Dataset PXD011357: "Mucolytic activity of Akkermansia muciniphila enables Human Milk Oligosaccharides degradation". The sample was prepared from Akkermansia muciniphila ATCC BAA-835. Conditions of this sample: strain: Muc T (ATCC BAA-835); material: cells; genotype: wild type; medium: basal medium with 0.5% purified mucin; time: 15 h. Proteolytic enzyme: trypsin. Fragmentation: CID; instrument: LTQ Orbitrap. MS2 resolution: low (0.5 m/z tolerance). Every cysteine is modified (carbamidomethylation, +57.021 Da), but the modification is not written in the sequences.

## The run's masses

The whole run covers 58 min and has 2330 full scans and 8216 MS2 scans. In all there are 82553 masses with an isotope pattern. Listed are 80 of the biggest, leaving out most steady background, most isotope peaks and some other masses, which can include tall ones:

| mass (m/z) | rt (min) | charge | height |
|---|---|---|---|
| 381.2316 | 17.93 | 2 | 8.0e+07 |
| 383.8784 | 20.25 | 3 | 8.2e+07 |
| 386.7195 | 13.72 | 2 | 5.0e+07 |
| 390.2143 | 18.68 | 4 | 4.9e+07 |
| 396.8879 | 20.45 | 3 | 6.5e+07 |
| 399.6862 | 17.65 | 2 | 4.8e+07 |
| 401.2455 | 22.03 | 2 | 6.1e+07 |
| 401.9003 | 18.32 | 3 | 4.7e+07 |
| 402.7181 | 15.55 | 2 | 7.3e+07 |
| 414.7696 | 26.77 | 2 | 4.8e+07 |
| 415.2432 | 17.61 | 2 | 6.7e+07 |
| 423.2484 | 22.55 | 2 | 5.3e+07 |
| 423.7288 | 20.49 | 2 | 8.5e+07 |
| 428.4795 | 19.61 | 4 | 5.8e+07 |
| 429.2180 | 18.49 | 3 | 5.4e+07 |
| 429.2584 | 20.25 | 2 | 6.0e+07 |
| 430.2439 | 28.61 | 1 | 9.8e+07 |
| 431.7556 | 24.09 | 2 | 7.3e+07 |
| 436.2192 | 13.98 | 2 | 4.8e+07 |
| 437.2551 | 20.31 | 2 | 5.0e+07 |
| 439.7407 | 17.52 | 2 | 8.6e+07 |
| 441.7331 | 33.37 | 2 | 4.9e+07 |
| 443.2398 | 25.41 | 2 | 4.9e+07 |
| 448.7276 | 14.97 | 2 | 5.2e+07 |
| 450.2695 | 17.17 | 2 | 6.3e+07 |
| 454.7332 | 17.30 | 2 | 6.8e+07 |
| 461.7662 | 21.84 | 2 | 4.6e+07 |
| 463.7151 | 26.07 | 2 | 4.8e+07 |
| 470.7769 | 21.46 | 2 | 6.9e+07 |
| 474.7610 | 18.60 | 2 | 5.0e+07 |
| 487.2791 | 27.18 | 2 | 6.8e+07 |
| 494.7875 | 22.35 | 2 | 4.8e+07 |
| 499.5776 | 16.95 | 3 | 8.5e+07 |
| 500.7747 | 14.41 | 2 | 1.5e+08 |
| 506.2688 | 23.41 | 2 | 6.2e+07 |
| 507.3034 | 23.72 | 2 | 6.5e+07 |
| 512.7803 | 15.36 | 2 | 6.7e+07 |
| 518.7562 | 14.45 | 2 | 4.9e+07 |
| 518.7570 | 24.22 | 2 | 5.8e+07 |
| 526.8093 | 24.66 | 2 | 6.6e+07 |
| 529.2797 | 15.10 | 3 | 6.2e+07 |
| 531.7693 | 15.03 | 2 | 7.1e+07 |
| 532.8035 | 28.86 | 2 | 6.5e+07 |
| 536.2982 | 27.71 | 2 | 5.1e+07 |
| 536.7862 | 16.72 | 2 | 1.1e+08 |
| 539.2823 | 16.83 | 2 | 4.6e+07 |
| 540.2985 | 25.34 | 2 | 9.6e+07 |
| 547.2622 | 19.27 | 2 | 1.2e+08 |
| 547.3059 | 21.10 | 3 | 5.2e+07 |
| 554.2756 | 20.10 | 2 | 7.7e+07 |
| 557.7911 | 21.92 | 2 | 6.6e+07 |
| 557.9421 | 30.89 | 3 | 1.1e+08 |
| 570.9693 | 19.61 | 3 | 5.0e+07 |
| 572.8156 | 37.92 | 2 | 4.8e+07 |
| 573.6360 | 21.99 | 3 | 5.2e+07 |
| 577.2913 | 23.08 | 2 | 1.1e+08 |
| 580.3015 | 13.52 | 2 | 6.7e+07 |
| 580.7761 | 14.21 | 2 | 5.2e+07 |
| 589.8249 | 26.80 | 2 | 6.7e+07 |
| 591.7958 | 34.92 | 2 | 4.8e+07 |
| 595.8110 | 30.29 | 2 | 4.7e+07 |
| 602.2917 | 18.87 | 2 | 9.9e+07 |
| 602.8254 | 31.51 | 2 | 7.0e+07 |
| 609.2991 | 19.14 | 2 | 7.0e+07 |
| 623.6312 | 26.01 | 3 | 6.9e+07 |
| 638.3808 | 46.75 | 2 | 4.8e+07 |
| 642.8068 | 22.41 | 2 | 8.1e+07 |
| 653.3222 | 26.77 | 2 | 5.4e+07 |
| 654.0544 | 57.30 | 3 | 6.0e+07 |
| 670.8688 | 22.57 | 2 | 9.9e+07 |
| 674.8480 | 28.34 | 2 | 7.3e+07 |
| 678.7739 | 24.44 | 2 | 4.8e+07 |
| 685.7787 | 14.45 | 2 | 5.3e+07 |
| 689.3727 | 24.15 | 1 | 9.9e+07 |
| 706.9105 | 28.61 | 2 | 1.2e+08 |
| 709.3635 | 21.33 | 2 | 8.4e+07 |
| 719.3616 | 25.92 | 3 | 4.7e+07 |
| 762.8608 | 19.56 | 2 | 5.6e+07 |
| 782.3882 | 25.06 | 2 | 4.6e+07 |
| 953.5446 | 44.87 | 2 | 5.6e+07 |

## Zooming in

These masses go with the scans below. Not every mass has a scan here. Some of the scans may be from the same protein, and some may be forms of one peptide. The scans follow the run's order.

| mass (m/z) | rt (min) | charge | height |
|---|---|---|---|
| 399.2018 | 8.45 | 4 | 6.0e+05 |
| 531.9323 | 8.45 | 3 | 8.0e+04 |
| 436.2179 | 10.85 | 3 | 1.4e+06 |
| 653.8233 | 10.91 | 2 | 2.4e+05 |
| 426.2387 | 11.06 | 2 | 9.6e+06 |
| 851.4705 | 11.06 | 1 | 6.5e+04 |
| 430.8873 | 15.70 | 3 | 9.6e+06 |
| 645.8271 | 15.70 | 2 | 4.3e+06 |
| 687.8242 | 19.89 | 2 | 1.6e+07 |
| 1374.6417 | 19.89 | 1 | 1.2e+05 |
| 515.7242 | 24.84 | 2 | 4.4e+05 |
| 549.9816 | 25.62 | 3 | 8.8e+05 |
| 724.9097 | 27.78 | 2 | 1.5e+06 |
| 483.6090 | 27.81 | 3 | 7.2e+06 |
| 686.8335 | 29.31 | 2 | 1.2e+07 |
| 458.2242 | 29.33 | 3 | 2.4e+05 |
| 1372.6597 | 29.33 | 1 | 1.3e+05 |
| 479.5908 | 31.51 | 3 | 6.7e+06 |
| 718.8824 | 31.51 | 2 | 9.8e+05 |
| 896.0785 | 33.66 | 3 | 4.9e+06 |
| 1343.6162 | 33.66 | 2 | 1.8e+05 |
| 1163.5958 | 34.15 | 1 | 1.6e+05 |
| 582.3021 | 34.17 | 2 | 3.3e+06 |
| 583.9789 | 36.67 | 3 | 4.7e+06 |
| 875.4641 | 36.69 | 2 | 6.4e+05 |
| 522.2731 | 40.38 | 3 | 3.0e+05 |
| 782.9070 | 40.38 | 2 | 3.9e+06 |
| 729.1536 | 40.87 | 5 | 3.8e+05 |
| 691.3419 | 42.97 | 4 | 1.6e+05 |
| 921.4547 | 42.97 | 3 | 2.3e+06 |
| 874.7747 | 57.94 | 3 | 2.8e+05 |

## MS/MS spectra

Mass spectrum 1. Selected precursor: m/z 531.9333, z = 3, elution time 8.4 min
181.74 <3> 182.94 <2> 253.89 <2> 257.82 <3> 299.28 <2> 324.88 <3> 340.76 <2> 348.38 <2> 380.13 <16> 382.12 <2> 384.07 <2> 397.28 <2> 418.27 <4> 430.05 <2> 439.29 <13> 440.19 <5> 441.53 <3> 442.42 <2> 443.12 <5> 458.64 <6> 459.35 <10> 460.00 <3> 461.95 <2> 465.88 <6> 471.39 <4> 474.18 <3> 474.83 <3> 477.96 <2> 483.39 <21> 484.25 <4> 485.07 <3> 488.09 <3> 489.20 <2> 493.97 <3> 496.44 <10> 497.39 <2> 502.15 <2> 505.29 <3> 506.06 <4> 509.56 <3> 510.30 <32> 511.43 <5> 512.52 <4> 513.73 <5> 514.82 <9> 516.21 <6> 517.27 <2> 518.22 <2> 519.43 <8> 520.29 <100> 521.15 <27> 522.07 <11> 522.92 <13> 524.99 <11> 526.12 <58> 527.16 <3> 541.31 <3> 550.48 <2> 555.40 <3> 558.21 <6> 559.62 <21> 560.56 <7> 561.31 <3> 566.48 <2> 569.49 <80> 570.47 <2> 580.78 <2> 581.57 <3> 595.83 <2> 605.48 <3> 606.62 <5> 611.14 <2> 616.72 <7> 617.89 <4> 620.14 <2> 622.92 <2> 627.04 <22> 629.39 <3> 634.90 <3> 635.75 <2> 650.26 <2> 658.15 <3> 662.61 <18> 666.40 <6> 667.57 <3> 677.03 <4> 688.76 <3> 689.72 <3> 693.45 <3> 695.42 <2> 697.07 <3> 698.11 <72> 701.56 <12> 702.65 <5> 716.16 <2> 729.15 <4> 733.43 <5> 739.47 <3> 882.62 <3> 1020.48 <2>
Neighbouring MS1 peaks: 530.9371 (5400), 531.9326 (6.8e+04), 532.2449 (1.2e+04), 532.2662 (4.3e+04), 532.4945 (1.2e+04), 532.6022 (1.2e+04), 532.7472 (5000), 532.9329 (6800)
First choice: QAAADGDRNHVNVAR
Certainty: 99%
Fragment matches: 569.49 -> y10++, 698.11 -> y13++, 526.12 -> parent-H2O+++, 627.04 -> y11++, 559.62 -> b11-H2O++ or b11-NH3++, 483.39 -> y8++, 662.61 -> y12++, 380.13 -> y10+++, 439.29 -> b5-H2O+, 701.56 -> b14-H2O++, 459.35 -> y4+, 629.39 -> b7+, 695.42 -> y6+

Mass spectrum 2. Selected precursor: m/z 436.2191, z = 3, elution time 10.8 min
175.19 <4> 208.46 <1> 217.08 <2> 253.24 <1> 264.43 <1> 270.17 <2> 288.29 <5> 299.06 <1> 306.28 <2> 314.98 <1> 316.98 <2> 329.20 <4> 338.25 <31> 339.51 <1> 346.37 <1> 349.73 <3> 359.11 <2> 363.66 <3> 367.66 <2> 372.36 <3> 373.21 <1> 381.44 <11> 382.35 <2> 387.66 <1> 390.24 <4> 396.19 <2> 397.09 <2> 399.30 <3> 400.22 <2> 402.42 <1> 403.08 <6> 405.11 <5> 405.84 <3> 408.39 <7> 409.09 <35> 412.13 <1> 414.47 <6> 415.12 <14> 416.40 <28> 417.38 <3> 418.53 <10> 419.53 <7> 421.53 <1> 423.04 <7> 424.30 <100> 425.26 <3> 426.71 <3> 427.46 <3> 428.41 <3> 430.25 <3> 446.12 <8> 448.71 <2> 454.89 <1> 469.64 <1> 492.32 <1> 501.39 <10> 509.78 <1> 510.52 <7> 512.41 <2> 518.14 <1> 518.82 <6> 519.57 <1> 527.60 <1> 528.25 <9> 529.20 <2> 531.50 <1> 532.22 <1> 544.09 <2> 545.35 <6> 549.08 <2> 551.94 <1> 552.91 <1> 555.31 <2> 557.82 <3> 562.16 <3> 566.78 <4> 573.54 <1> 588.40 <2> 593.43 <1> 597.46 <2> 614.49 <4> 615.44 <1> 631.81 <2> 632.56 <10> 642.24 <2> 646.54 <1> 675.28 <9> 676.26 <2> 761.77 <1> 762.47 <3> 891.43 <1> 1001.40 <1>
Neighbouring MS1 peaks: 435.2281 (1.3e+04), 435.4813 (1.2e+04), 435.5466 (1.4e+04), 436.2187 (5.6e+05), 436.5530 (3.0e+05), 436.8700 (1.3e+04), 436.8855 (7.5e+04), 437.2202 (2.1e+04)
First choice: LREEM[Oxidation]SEQIR
Certainty: 99%
Fragment matches: 338.25 -> b5++, 416.40 -> y3+, 632.56 -> y5+, 501.39 -> b8-H2O++, 675.28 -> b5+, 528.25 -> b4+, 545.35 -> y4+, 288.29 -> y2+, 175.19 -> y1+, 566.78 -> b9++, 390.24 -> y6++, 417.38 -> y3+ M+1, 762.47 -> b6+, 597.46 -> y9++, 529.20 -> b4+ M+1, 676.26 -> b5+ M+1

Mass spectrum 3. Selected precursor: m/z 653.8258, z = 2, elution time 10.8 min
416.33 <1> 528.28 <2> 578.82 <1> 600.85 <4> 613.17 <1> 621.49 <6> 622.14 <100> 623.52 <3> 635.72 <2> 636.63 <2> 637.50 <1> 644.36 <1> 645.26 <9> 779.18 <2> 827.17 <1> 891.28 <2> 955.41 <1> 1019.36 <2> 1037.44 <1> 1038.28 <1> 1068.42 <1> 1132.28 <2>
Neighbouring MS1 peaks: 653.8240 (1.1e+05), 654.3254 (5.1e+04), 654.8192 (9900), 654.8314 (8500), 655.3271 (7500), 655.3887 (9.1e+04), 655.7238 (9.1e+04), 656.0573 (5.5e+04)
First choice: LREEM[Oxidation]SEQIR
Certainty: 90%
Fragment matches: 779.18 -> y6+

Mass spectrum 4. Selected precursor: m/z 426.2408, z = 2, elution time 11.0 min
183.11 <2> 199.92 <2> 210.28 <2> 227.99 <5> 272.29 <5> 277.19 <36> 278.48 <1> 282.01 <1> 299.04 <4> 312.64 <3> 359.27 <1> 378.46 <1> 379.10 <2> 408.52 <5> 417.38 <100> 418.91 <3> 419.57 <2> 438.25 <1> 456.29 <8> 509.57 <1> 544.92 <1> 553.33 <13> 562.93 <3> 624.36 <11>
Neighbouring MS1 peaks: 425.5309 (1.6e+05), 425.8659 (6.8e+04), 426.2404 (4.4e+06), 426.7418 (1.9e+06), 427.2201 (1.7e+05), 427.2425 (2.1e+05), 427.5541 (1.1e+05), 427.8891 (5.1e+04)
First choice: QVAPPSPR
Certainty: 99%
Fragment matches: 417.38 -> parent-H2O++, 277.19 -> y5++, 553.33 -> y5+, 624.36 -> y6+, 456.29 -> y4+, 272.29 -> y2+, 299.04 -> b3+, 312.64 -> y6++, 359.27 -> y3+

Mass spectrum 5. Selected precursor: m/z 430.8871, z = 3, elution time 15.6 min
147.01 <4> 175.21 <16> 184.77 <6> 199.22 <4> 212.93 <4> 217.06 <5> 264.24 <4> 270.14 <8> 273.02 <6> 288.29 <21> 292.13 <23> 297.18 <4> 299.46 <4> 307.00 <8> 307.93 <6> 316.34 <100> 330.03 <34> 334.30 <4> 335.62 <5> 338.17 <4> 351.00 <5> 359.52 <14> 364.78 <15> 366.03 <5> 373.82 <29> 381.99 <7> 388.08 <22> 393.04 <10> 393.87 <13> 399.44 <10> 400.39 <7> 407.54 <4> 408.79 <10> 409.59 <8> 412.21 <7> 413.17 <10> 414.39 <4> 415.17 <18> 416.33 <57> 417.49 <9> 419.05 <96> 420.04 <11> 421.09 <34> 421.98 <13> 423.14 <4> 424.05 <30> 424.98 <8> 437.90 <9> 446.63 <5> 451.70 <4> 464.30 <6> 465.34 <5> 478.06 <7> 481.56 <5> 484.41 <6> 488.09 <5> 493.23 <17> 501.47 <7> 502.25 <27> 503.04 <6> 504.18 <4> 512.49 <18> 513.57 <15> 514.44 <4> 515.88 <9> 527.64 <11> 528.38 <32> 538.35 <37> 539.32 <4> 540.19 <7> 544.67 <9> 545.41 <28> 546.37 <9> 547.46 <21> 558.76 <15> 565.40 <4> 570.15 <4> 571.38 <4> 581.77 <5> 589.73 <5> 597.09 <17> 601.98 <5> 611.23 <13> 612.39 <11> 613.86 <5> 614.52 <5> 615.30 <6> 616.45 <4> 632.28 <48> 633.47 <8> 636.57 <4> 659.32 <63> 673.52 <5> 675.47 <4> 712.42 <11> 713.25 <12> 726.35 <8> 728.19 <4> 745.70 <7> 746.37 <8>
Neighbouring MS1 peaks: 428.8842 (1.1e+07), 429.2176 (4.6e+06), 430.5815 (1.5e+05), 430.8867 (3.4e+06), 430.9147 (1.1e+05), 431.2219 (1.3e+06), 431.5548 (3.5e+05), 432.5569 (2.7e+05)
Relative to scan 2, the neutral mass is about 16.00 Da lighter. Shared peaks include that scan's b4+, y1+, y2+, y3+, y4+ and y5+. Moved by the same mass, divided by the ion's charge: that scan's b5+ to 659.32, b5++ to 330.03, b6+ to 746.37, b9++ to 558.76.
First choice: LREEMSEQIR
Certainty: 99%
Fragment matches: 659.32 -> b5+, 416.33 -> y3+, 632.28 -> y5+, 330.03 -> b5++, 528.38 -> b4+, 545.41 -> y4+, 502.25 -> b8++ or y8-H2O++, 288.29 -> y2+, 175.21 -> y1+, 558.76 -> b9++, 364.78 -> b6-H2O++, 546.37 -> y4+ M+1, 417.49 -> y3+ M+1, 746.37 -> b6+, 633.47 -> y5+ M+1

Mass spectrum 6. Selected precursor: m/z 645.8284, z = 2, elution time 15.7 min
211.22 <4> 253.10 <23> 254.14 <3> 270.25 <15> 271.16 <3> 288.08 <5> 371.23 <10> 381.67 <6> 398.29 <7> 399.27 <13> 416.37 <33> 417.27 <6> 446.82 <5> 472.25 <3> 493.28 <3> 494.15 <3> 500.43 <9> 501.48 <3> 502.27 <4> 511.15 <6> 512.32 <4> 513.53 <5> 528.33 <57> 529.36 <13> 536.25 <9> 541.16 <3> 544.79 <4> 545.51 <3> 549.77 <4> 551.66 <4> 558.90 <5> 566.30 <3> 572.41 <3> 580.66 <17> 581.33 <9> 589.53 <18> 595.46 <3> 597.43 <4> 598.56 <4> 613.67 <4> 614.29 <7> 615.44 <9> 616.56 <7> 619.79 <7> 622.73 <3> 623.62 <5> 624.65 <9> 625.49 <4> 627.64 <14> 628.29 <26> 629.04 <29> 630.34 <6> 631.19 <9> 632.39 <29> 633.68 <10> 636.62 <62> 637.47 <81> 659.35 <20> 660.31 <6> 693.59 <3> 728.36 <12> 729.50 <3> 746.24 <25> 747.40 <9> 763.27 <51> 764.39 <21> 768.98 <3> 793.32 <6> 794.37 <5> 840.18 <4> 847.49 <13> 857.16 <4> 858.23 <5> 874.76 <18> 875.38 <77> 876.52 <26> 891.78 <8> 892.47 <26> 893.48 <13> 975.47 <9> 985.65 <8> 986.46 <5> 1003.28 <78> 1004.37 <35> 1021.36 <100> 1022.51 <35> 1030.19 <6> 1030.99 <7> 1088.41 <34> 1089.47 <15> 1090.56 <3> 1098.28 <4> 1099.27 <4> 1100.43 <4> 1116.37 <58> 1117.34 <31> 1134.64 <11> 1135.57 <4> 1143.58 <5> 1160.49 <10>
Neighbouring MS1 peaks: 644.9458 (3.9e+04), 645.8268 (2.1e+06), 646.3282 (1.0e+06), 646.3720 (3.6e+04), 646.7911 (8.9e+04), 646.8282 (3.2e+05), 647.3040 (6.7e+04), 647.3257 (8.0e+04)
The same neutral mass as scan 5, at another charge and at about the same time. Shared peaks include that scan's b4+, b5+, b6+, y2+, y3+ and y5+.
First choice: LREEMSEQIR
Certainty: 99%
Fragment matches: 1021.36 -> y8+, 1003.28 -> b8+, 875.38 -> b7+, 636.62 -> parent-H2O++, 1116.37 -> b9+, 528.33 -> b4+, 763.27 -> y6+, 1022.51 -> y8+ M+1, 1004.37 -> b8+ M+1, 416.37 -> y3+, 1117.34 -> b9+ M+1, 632.39 -> y5+, 876.52 -> b7+ M+1, 892.47 -> y7+, 746.24 -> b6+, 253.10 -> b2-NH3+, 764.39 -> y6+ M+1, 659.35 -> b5+, 589.53 -> y9++, 270.25 -> b2+, 529.36 -> b4+ M+1, 399.27 -> b3+, 893.48 -> y7+ M+1, 728.36 -> b6-H2O+, 1160.49 -> y9-NH3+, 371.23 -> a3+, 747.40 -> b6+ M+1, 975.47 -> a8+, 398.29 -> y3-H2O+, 614.29 -> y5-H2O+, 660.31 -> b5+ M+1, 417.27 -> y3+ M+1, 288.08 -> y2+, 729.50 -> b6-H2O+ M+1

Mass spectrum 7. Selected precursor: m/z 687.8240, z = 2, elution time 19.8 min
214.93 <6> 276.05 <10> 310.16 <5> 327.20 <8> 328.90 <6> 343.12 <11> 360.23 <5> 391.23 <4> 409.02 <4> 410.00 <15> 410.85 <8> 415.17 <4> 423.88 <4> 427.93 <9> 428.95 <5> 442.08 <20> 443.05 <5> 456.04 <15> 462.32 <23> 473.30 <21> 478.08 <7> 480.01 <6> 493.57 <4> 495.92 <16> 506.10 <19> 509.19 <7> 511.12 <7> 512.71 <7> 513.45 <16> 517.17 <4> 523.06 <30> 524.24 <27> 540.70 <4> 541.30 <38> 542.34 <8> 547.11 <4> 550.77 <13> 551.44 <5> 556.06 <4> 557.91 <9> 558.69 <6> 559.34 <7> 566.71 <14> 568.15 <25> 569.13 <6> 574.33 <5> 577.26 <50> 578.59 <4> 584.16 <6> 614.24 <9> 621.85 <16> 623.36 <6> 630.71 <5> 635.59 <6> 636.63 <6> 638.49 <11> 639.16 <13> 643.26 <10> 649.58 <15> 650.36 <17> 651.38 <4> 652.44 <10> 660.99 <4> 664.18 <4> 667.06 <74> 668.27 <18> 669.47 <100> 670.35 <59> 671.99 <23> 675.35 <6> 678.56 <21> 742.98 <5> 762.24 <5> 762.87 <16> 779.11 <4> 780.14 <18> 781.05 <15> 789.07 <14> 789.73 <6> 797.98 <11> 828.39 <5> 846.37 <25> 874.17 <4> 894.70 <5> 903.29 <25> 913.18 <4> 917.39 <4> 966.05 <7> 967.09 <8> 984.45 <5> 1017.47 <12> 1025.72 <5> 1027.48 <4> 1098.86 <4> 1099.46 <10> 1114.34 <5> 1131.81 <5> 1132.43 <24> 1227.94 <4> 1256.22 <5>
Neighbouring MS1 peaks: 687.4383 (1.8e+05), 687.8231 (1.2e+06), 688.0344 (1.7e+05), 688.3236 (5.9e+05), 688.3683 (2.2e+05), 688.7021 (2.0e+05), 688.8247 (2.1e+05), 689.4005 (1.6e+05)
First choice: EIDNGGVLDADEK
Certainty: 99%
Fragment matches: 577.26 -> y5+, 568.15 -> b6-H2O+, 903.29 -> y9+, 846.37 -> y8+, 1132.43 -> y11+, 462.32 -> y4+, 566.71 -> y11++, 1017.47 -> y10+, 1099.46 -> b11+, 276.05 -> y2+, 511.12 -> b5-H2O+, 984.45 -> b10+, 828.39 -> y8-H2O+, 391.23 -> y3+

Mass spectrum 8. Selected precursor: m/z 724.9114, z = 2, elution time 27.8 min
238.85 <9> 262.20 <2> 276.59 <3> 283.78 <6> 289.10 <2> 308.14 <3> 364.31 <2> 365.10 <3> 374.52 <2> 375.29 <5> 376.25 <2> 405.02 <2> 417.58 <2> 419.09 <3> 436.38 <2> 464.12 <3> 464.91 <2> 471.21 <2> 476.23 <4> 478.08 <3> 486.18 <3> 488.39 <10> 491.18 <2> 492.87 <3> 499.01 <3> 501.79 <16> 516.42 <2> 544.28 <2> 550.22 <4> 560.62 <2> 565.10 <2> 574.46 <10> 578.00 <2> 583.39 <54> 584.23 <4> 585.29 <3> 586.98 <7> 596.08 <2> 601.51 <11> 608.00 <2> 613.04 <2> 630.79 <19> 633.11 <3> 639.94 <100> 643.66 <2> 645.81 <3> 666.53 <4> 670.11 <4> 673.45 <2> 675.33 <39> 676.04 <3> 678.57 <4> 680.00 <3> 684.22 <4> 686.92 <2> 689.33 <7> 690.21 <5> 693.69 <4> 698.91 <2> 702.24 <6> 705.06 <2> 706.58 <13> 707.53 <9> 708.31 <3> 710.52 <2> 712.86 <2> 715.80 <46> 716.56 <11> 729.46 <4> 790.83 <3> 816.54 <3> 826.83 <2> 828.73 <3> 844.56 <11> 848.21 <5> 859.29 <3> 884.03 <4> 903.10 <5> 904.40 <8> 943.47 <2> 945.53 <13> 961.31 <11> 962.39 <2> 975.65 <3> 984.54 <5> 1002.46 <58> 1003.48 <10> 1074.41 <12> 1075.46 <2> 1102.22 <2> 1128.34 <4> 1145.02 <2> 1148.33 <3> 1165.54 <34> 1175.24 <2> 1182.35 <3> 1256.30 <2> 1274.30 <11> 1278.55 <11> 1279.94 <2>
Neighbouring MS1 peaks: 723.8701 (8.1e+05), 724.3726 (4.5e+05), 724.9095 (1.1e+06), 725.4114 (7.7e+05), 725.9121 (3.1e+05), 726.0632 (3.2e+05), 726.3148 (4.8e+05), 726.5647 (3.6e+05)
First choice: VALYGTDKLIAER
Certainty: 99%
Fragment matches: 639.94 -> y11++, 1002.46 -> y9+, 583.39 -> y10++, 715.80 -> parent-H2O++, 675.33 -> y12++, 1165.54 -> y10+, 630.79 -> y11-H2O++, 501.79 -> y9++, 945.53 -> y8+, 1074.41 -> b10+, 601.51 -> y5+, 844.56 -> y7+, 1278.55 -> y11+, 961.31 -> b9+, 1003.48 -> y9+ M+1, 574.46 -> y10-H2O++, 488.39 -> y4+, 702.24 -> b7-H2O+, 375.29 -> y3+, 984.54 -> y9-H2O+, 476.23 -> a5+, 729.46 -> y6+, 486.18 -> b5-H2O+, 419.09 -> a4+, 943.47 -> b9-H2O+, 1075.46 -> b10+ M+1, 962.39 -> b9+ M+1

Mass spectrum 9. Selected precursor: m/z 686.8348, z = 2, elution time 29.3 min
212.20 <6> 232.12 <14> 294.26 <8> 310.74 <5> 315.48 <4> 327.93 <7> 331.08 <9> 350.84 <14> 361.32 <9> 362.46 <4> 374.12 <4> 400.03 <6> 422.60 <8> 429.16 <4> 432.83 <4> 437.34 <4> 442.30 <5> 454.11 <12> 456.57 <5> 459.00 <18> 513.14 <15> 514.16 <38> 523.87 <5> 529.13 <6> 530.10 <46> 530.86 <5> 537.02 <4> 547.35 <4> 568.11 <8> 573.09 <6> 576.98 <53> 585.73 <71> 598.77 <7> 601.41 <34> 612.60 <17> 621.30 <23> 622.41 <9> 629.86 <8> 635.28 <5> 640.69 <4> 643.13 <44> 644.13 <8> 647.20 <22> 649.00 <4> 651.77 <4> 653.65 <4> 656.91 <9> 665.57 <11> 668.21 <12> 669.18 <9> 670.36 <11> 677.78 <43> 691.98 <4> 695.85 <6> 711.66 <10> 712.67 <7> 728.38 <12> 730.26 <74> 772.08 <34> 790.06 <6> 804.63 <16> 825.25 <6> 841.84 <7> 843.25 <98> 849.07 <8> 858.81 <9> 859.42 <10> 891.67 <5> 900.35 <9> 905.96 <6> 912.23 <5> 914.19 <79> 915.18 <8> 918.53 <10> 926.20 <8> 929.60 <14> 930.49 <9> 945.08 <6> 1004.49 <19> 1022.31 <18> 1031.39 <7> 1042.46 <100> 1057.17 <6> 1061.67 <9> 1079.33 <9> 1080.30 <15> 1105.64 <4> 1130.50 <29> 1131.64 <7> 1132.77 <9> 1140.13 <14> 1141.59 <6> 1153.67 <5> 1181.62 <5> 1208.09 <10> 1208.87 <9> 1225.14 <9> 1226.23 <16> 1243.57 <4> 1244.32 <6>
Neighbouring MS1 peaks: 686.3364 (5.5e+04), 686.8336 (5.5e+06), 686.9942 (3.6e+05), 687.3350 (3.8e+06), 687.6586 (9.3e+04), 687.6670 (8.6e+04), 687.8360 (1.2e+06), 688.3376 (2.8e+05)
First choice: MAQQALESYGFK
Certainty: 99%
Fragment matches: 1042.46 -> y9+, 843.25 -> y7+, 914.19 -> y8+, 730.26 -> y6+, 585.73 -> y10++, 530.10 -> b5+, 643.13 -> b6+, 677.78 -> parent-H2O++, 514.16 -> y4+, 772.08 -> b7+, 601.41 -> y5+, 621.30 -> y11++, 459.00 -> b4+, 1022.31 -> b9+, 1226.23 -> b11+, 513.14 -> b5-NH3+, 350.84 -> y3+, 859.42 -> b8+, 331.08 -> b3+, 1079.33 -> b10+, 644.13 -> b6+ M+1, 915.18 -> y8+ M+1, 825.25 -> y7-H2O+

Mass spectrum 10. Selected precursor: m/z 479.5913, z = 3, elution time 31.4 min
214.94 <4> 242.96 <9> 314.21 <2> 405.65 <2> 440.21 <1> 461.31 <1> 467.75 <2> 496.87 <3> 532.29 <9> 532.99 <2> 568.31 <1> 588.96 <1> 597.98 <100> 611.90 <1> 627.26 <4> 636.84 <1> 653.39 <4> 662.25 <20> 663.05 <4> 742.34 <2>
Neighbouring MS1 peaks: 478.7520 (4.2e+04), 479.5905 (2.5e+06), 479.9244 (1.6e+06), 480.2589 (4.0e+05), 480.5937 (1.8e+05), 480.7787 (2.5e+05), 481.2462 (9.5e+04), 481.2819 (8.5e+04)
First choice: IEMALHDPEILR
Certainty: 99%
Fragment matches: 597.98 -> y10++, 662.25 -> y11++, 532.29 -> y9++, 242.96 -> b2+, 214.94 -> a2+, 627.26 -> y5+, 653.39 -> y11-H2O++, 496.87 -> y8++, 405.65 -> b7++, 314.21 -> y5++, 742.34 -> y6+

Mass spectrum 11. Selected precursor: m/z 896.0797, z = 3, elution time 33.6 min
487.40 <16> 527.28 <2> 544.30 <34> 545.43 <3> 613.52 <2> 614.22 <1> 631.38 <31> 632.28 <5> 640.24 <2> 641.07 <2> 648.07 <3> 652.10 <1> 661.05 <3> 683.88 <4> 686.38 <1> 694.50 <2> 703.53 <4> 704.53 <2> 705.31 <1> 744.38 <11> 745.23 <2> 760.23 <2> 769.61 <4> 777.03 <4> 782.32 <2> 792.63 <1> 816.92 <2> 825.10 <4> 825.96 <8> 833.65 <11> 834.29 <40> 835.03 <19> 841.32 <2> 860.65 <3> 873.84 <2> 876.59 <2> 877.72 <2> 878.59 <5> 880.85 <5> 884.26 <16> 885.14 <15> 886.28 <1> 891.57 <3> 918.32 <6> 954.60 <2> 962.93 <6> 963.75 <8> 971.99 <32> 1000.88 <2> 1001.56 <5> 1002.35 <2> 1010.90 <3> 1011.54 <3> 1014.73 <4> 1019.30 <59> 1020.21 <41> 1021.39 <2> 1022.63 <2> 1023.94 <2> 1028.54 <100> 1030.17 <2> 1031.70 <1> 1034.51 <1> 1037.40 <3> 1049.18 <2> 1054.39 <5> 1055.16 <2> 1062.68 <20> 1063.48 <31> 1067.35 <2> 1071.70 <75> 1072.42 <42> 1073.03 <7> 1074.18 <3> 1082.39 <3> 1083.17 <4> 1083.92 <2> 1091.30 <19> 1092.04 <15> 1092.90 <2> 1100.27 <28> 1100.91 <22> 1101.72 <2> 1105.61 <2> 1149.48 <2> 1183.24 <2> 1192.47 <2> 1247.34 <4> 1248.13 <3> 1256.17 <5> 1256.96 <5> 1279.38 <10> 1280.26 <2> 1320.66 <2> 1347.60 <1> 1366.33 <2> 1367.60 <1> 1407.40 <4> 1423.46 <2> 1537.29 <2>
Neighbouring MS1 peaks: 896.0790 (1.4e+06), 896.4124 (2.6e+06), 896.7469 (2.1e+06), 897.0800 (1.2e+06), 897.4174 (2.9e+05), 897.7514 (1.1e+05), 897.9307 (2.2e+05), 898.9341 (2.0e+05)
First choice: DFIQHNYTPYSGNEEFLSGPSQR
Certainty: 99%
Fragment matches: 1028.54 -> b17++, 1071.70 -> b18++, 1019.30 -> b8+, 1020.21 -> b8+ M+1, 544.30 -> y5+, 971.99 -> b16++, 631.38 -> y6+, 1100.27 -> b19++, 487.40 -> y4+, 833.65 -> b14++, 744.38 -> y7+, 1279.38 -> b10+, 918.32 -> b7+, 769.61 -> b13++, 683.88 -> b11++, 545.43 -> y5+ M+1, 661.05 -> y12++, 891.57 -> y8+, 1280.26 -> b10+ M+1, 1320.66 -> y12+, 745.23 -> y7+ M+1

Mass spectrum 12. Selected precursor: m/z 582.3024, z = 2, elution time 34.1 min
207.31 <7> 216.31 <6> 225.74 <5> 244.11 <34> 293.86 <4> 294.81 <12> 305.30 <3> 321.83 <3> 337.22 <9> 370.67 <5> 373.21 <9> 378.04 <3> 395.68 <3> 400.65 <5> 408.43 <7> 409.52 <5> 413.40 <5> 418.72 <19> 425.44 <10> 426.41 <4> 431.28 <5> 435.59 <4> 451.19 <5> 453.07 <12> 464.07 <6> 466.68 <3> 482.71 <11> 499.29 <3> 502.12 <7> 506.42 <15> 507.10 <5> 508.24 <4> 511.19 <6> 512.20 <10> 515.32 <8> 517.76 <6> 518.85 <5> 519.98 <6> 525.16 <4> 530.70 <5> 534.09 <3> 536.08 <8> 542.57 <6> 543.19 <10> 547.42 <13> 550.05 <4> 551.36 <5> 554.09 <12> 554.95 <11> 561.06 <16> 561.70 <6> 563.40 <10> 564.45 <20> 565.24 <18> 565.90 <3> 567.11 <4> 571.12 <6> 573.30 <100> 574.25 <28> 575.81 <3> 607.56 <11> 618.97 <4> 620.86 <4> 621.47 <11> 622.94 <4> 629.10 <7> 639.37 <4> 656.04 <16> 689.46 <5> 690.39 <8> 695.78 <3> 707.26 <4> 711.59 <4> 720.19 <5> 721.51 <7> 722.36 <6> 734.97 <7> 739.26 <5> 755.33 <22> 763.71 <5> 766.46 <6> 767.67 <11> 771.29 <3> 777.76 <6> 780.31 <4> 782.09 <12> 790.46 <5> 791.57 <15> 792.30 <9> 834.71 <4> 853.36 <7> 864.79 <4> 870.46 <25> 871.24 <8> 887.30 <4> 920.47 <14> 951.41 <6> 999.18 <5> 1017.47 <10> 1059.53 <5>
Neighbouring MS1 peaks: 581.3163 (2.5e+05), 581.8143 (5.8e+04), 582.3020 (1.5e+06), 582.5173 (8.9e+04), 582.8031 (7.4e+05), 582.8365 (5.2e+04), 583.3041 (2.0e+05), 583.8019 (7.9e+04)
First choice: NEEGLIVDFK
Certainty: 99%
Fragment matches: 573.30 -> parent-H2O++, 244.11 -> b2+, 870.46 -> b8+, 755.33 -> b7+, 791.57 -> y7+, 920.47 -> y8+, 621.47 -> y5+, 1017.47 -> b9+, 543.19 -> b5+, 373.21 -> b3+, 853.36 -> b8-NH3+, 639.37 -> b6-NH3+

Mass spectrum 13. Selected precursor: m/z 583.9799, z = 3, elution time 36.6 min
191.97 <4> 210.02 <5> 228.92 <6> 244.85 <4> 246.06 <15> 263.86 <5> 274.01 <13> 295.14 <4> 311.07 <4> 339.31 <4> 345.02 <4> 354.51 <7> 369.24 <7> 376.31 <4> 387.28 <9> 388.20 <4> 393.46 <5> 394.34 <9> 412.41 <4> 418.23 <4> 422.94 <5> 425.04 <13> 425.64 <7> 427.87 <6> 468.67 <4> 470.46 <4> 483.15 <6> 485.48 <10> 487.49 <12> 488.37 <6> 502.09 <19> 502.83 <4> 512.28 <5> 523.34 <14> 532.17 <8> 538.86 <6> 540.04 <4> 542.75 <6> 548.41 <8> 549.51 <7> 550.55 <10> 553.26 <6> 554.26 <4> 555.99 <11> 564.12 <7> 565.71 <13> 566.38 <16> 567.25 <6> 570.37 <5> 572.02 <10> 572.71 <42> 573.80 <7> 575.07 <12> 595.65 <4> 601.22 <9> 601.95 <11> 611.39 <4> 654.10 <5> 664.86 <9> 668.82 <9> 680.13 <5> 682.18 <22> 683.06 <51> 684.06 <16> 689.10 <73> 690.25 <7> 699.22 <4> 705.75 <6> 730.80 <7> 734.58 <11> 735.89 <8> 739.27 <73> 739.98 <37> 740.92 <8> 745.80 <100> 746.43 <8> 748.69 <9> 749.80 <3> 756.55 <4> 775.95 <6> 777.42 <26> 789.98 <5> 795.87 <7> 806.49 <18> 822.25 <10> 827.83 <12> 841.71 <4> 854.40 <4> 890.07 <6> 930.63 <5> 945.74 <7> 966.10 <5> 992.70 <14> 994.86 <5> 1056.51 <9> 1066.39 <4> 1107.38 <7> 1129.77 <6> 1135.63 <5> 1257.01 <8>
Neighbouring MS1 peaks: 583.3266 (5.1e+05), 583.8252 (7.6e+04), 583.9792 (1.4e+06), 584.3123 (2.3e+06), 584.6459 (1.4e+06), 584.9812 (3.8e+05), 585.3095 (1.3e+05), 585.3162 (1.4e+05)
First choice: CLLYALNGGVDELKGK
Certainty: 99%
Fragment matches: 689.10 -> y6+, 739.27 -> y14++, 682.18 -> y13++, 246.06 -> a2+, 274.01 -> b2+, 565.71 -> y11++, 601.22 -> y12++, 387.28 -> b3+, 532.17 -> b4-H2O+, 690.25 -> y6+ M+1

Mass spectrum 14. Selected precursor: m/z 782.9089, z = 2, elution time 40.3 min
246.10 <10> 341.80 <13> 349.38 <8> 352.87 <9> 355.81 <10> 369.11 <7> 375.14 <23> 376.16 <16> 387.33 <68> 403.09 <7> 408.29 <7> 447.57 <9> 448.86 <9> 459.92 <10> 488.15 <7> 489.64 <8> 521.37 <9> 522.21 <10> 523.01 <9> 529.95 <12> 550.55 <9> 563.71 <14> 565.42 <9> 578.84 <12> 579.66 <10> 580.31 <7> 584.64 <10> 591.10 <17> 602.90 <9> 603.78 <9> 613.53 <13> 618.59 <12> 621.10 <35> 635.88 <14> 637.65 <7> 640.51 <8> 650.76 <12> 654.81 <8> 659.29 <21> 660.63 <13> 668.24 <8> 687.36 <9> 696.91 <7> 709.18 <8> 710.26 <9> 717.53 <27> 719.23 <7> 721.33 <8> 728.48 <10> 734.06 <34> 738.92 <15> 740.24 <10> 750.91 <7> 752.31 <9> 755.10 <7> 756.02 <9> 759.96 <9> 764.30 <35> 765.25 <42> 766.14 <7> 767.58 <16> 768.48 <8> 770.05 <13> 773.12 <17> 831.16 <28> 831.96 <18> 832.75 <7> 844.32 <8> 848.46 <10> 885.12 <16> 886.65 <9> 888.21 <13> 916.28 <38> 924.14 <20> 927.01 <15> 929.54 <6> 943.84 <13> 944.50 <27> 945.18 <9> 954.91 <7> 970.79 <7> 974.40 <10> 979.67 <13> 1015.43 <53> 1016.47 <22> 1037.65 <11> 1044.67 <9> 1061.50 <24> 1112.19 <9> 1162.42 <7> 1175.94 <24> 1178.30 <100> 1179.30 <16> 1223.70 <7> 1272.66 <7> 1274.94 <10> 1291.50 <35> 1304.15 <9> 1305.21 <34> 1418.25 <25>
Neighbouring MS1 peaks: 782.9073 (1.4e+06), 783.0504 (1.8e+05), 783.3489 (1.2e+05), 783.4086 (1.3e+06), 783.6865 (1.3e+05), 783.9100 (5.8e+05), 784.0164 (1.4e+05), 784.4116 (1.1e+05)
First choice: CLLYALNGGVDELK
Certainty: 99%
Fragment matches: 1178.30 -> y11+, 1015.43 -> y10+, 621.10 -> b5+, 1291.50 -> y12+, 1305.21 -> b12+, 734.06 -> b6+, 831.16 -> y8+, 944.50 -> y9+, 1061.50 -> b10+, 1016.47 -> y10+ M+1, 1179.30 -> y11+ M+1, 888.21 -> b8-NH3+, 945.18 -> b9-NH3+, 369.11 -> b3-H2O+

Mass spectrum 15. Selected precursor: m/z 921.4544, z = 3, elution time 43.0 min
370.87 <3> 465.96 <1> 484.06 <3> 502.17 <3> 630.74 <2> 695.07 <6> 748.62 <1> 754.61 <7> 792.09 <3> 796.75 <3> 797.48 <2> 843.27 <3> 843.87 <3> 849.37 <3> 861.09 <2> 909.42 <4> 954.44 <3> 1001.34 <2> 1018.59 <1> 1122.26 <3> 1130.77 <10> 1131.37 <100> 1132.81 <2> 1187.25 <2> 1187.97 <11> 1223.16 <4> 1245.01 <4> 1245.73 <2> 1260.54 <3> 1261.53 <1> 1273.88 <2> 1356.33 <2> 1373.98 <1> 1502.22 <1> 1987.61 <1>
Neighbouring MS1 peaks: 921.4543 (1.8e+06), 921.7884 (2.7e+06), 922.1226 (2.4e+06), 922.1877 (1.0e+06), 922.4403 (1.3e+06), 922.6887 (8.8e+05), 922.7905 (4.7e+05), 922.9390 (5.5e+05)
First choice: ESTALPQEWQGFKPGTWTESIDVR
Certainty: 99%
Fragment matches: 1187.97 -> b21++ or y20++, 1130.77 -> b20++ or y19++, 754.61 -> y19+++, 695.07 -> y12++, 1245.01 -> b22++, 1223.16 -> y21++, 954.44 -> y16++, 849.37 -> y22+++, 796.75 -> y14++, 1260.54 -> y11+, 861.09 -> y15++, 1261.53 -> y11+ M+1

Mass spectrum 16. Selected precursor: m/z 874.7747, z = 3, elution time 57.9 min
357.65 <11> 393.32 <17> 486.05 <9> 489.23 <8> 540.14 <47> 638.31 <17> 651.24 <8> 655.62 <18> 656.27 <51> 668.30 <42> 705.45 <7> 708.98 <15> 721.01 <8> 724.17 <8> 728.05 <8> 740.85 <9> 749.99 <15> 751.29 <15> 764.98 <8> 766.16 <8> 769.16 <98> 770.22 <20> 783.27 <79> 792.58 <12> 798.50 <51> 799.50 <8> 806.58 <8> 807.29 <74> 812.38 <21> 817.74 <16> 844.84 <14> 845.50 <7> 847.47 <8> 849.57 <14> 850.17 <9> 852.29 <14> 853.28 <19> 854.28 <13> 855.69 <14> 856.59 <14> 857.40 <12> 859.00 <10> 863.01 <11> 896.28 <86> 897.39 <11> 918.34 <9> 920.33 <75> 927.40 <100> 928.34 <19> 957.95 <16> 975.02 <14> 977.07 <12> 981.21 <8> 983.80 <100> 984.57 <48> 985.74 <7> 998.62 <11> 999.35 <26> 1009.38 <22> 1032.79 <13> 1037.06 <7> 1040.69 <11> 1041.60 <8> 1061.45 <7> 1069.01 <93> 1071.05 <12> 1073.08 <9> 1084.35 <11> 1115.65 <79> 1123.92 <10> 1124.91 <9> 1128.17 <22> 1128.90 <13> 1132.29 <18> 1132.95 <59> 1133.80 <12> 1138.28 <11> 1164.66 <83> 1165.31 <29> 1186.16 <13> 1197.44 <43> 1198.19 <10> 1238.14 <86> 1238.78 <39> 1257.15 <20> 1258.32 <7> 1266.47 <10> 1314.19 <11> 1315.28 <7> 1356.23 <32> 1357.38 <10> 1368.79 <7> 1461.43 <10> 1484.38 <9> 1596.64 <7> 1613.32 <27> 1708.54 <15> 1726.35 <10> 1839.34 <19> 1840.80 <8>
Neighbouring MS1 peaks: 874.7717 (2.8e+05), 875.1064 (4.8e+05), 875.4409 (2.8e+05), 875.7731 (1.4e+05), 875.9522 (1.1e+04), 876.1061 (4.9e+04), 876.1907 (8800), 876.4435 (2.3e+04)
First choice: DLEQGLITEEEVQEIIDQFVM[Oxidation]K
Certainty: 90%
Fragment matches: 983.80 -> y16++, 927.40 -> y15++, 769.16 -> b7+, 1069.01 -> y18++, 896.28 -> y7+, 1164.66 -> b20++, 783.27 -> y6+, 1115.65 -> b19++, 920.33 -> b16++, 807.29 -> b14++, 1132.95 -> y19++, 798.50 -> b14-H2O++, 656.27 -> b6+, 540.14 -> y4+, 1197.44 -> y20++, 668.30 -> y5+, 1238.78 -> b21++, 999.35 -> b9+, 1009.38 -> y8+, 812.38 -> y13++, 770.22 -> b7+ M+1, 853.28 -> b8-NH3+, 393.32 -> y3+, 751.29 -> b7-H2O+, 975.02 -> y16-H2O++, 852.29 -> b8-H2O+, 854.28 -> b8-NH3+ M+1, 897.39 -> y7+ M+1, 1138.28 -> y9+, 1040.69 -> y17++, 1266.47 -> y10+, 486.05 -> b4+, 1484.38 -> b13+, 651.24 -> y5-NH3+, 981.21 -> b9-H2O+, 1596.64 -> b14-NH3+

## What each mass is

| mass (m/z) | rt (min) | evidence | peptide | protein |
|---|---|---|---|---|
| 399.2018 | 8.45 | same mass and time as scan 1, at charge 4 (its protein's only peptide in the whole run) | QAAADGDRNHVNVAR | Tetratricopeptide TPR_2 repeat protein (B2UPH0) (rests on one peptide) |
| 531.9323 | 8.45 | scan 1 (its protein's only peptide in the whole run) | QAAADGDRNHVNVAR | Tetratricopeptide TPR_2 repeat protein (B2UPH0) (rests on one peptide) |
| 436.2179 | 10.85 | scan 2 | LREEM[Oxidation]SEQIR | Formate acetyltransferase (B2ULH7) |
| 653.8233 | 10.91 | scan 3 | LREEM[Oxidation]SEQIR | Formate acetyltransferase (B2ULH7) |
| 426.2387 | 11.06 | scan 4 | QVAPPSPR | Formate acetyltransferase (B2ULH7) |
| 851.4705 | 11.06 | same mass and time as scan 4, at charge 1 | QVAPPSPR | Formate acetyltransferase (B2ULH7) |
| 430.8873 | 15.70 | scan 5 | LREEMSEQIR | Formate acetyltransferase (B2ULH7) |
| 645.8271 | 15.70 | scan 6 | LREEMSEQIR | Formate acetyltransferase (B2ULH7) |
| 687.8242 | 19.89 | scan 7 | EIDNGGVLDADEK | Formate acetyltransferase (B2ULH7) |
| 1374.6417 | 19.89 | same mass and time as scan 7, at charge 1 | EIDNGGVLDADEK | Formate acetyltransferase (B2ULH7) |
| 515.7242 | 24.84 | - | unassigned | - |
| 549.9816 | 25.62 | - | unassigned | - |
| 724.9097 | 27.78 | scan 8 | VALYGTDKLIAER | Formate acetyltransferase (B2ULH7) |
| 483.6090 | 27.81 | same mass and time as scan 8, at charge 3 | VALYGTDKLIAER | Formate acetyltransferase (B2ULH7) |
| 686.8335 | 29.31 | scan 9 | MAQQALESYGFK | Formate acetyltransferase (B2ULH7) |
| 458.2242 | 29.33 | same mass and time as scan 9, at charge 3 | MAQQALESYGFK | Formate acetyltransferase (B2ULH7) |
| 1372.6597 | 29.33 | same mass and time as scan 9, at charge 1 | MAQQALESYGFK | Formate acetyltransferase (B2ULH7) |
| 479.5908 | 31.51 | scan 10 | IEMALHDPEILR | Formate acetyltransferase (B2ULH7) |
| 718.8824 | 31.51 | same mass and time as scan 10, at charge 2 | IEMALHDPEILR | Formate acetyltransferase (B2ULH7) |
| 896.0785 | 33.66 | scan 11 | DFIQHNYTPYSGNEEFLSGPSQR | Formate acetyltransferase (B2ULH7) |
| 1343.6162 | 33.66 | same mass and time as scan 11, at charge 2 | DFIQHNYTPYSGNEEFLSGPSQR | Formate acetyltransferase (B2ULH7) |
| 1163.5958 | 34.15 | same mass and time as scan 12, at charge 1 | NEEGLIVDFK | Formate acetyltransferase (B2ULH7) |
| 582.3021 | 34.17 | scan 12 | NEEGLIVDFK | Formate acetyltransferase (B2ULH7) |
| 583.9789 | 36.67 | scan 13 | CLLYALNGGVDELKGK | Formate acetyltransferase (B2ULH7) |
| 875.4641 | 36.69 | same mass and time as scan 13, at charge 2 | CLLYALNGGVDELKGK | Formate acetyltransferase (B2ULH7) |
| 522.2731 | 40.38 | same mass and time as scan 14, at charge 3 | CLLYALNGGVDELK | Formate acetyltransferase (B2ULH7) |
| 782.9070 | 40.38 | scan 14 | CLLYALNGGVDELK | Formate acetyltransferase (B2ULH7) |
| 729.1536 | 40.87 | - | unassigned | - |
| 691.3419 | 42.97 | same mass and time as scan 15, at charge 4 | ESTALPQEWQGFKPGTWTESIDVR | Formate acetyltransferase (B2ULH7) |
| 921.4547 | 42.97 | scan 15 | ESTALPQEWQGFKPGTWTESIDVR | Formate acetyltransferase (B2ULH7) |
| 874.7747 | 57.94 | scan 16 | DLEQGLITEEEVQEIIDQFVM[Oxidation]K | Formate acetyltransferase (B2ULH7) |

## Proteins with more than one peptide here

- Scans 2, 3, 4, 5, 6, 7, 8, 9, 10, 11, 12, 13, 14, 15 and 16: 12 peptides of Formate acetyltransferase (Amuc_1543, B2ULH7). These scans cover residues 10-56, 71-83, 124-135, 191-203, 222-231, 293-314, 443-466, 511-522 and 551-560 of its 755 residues.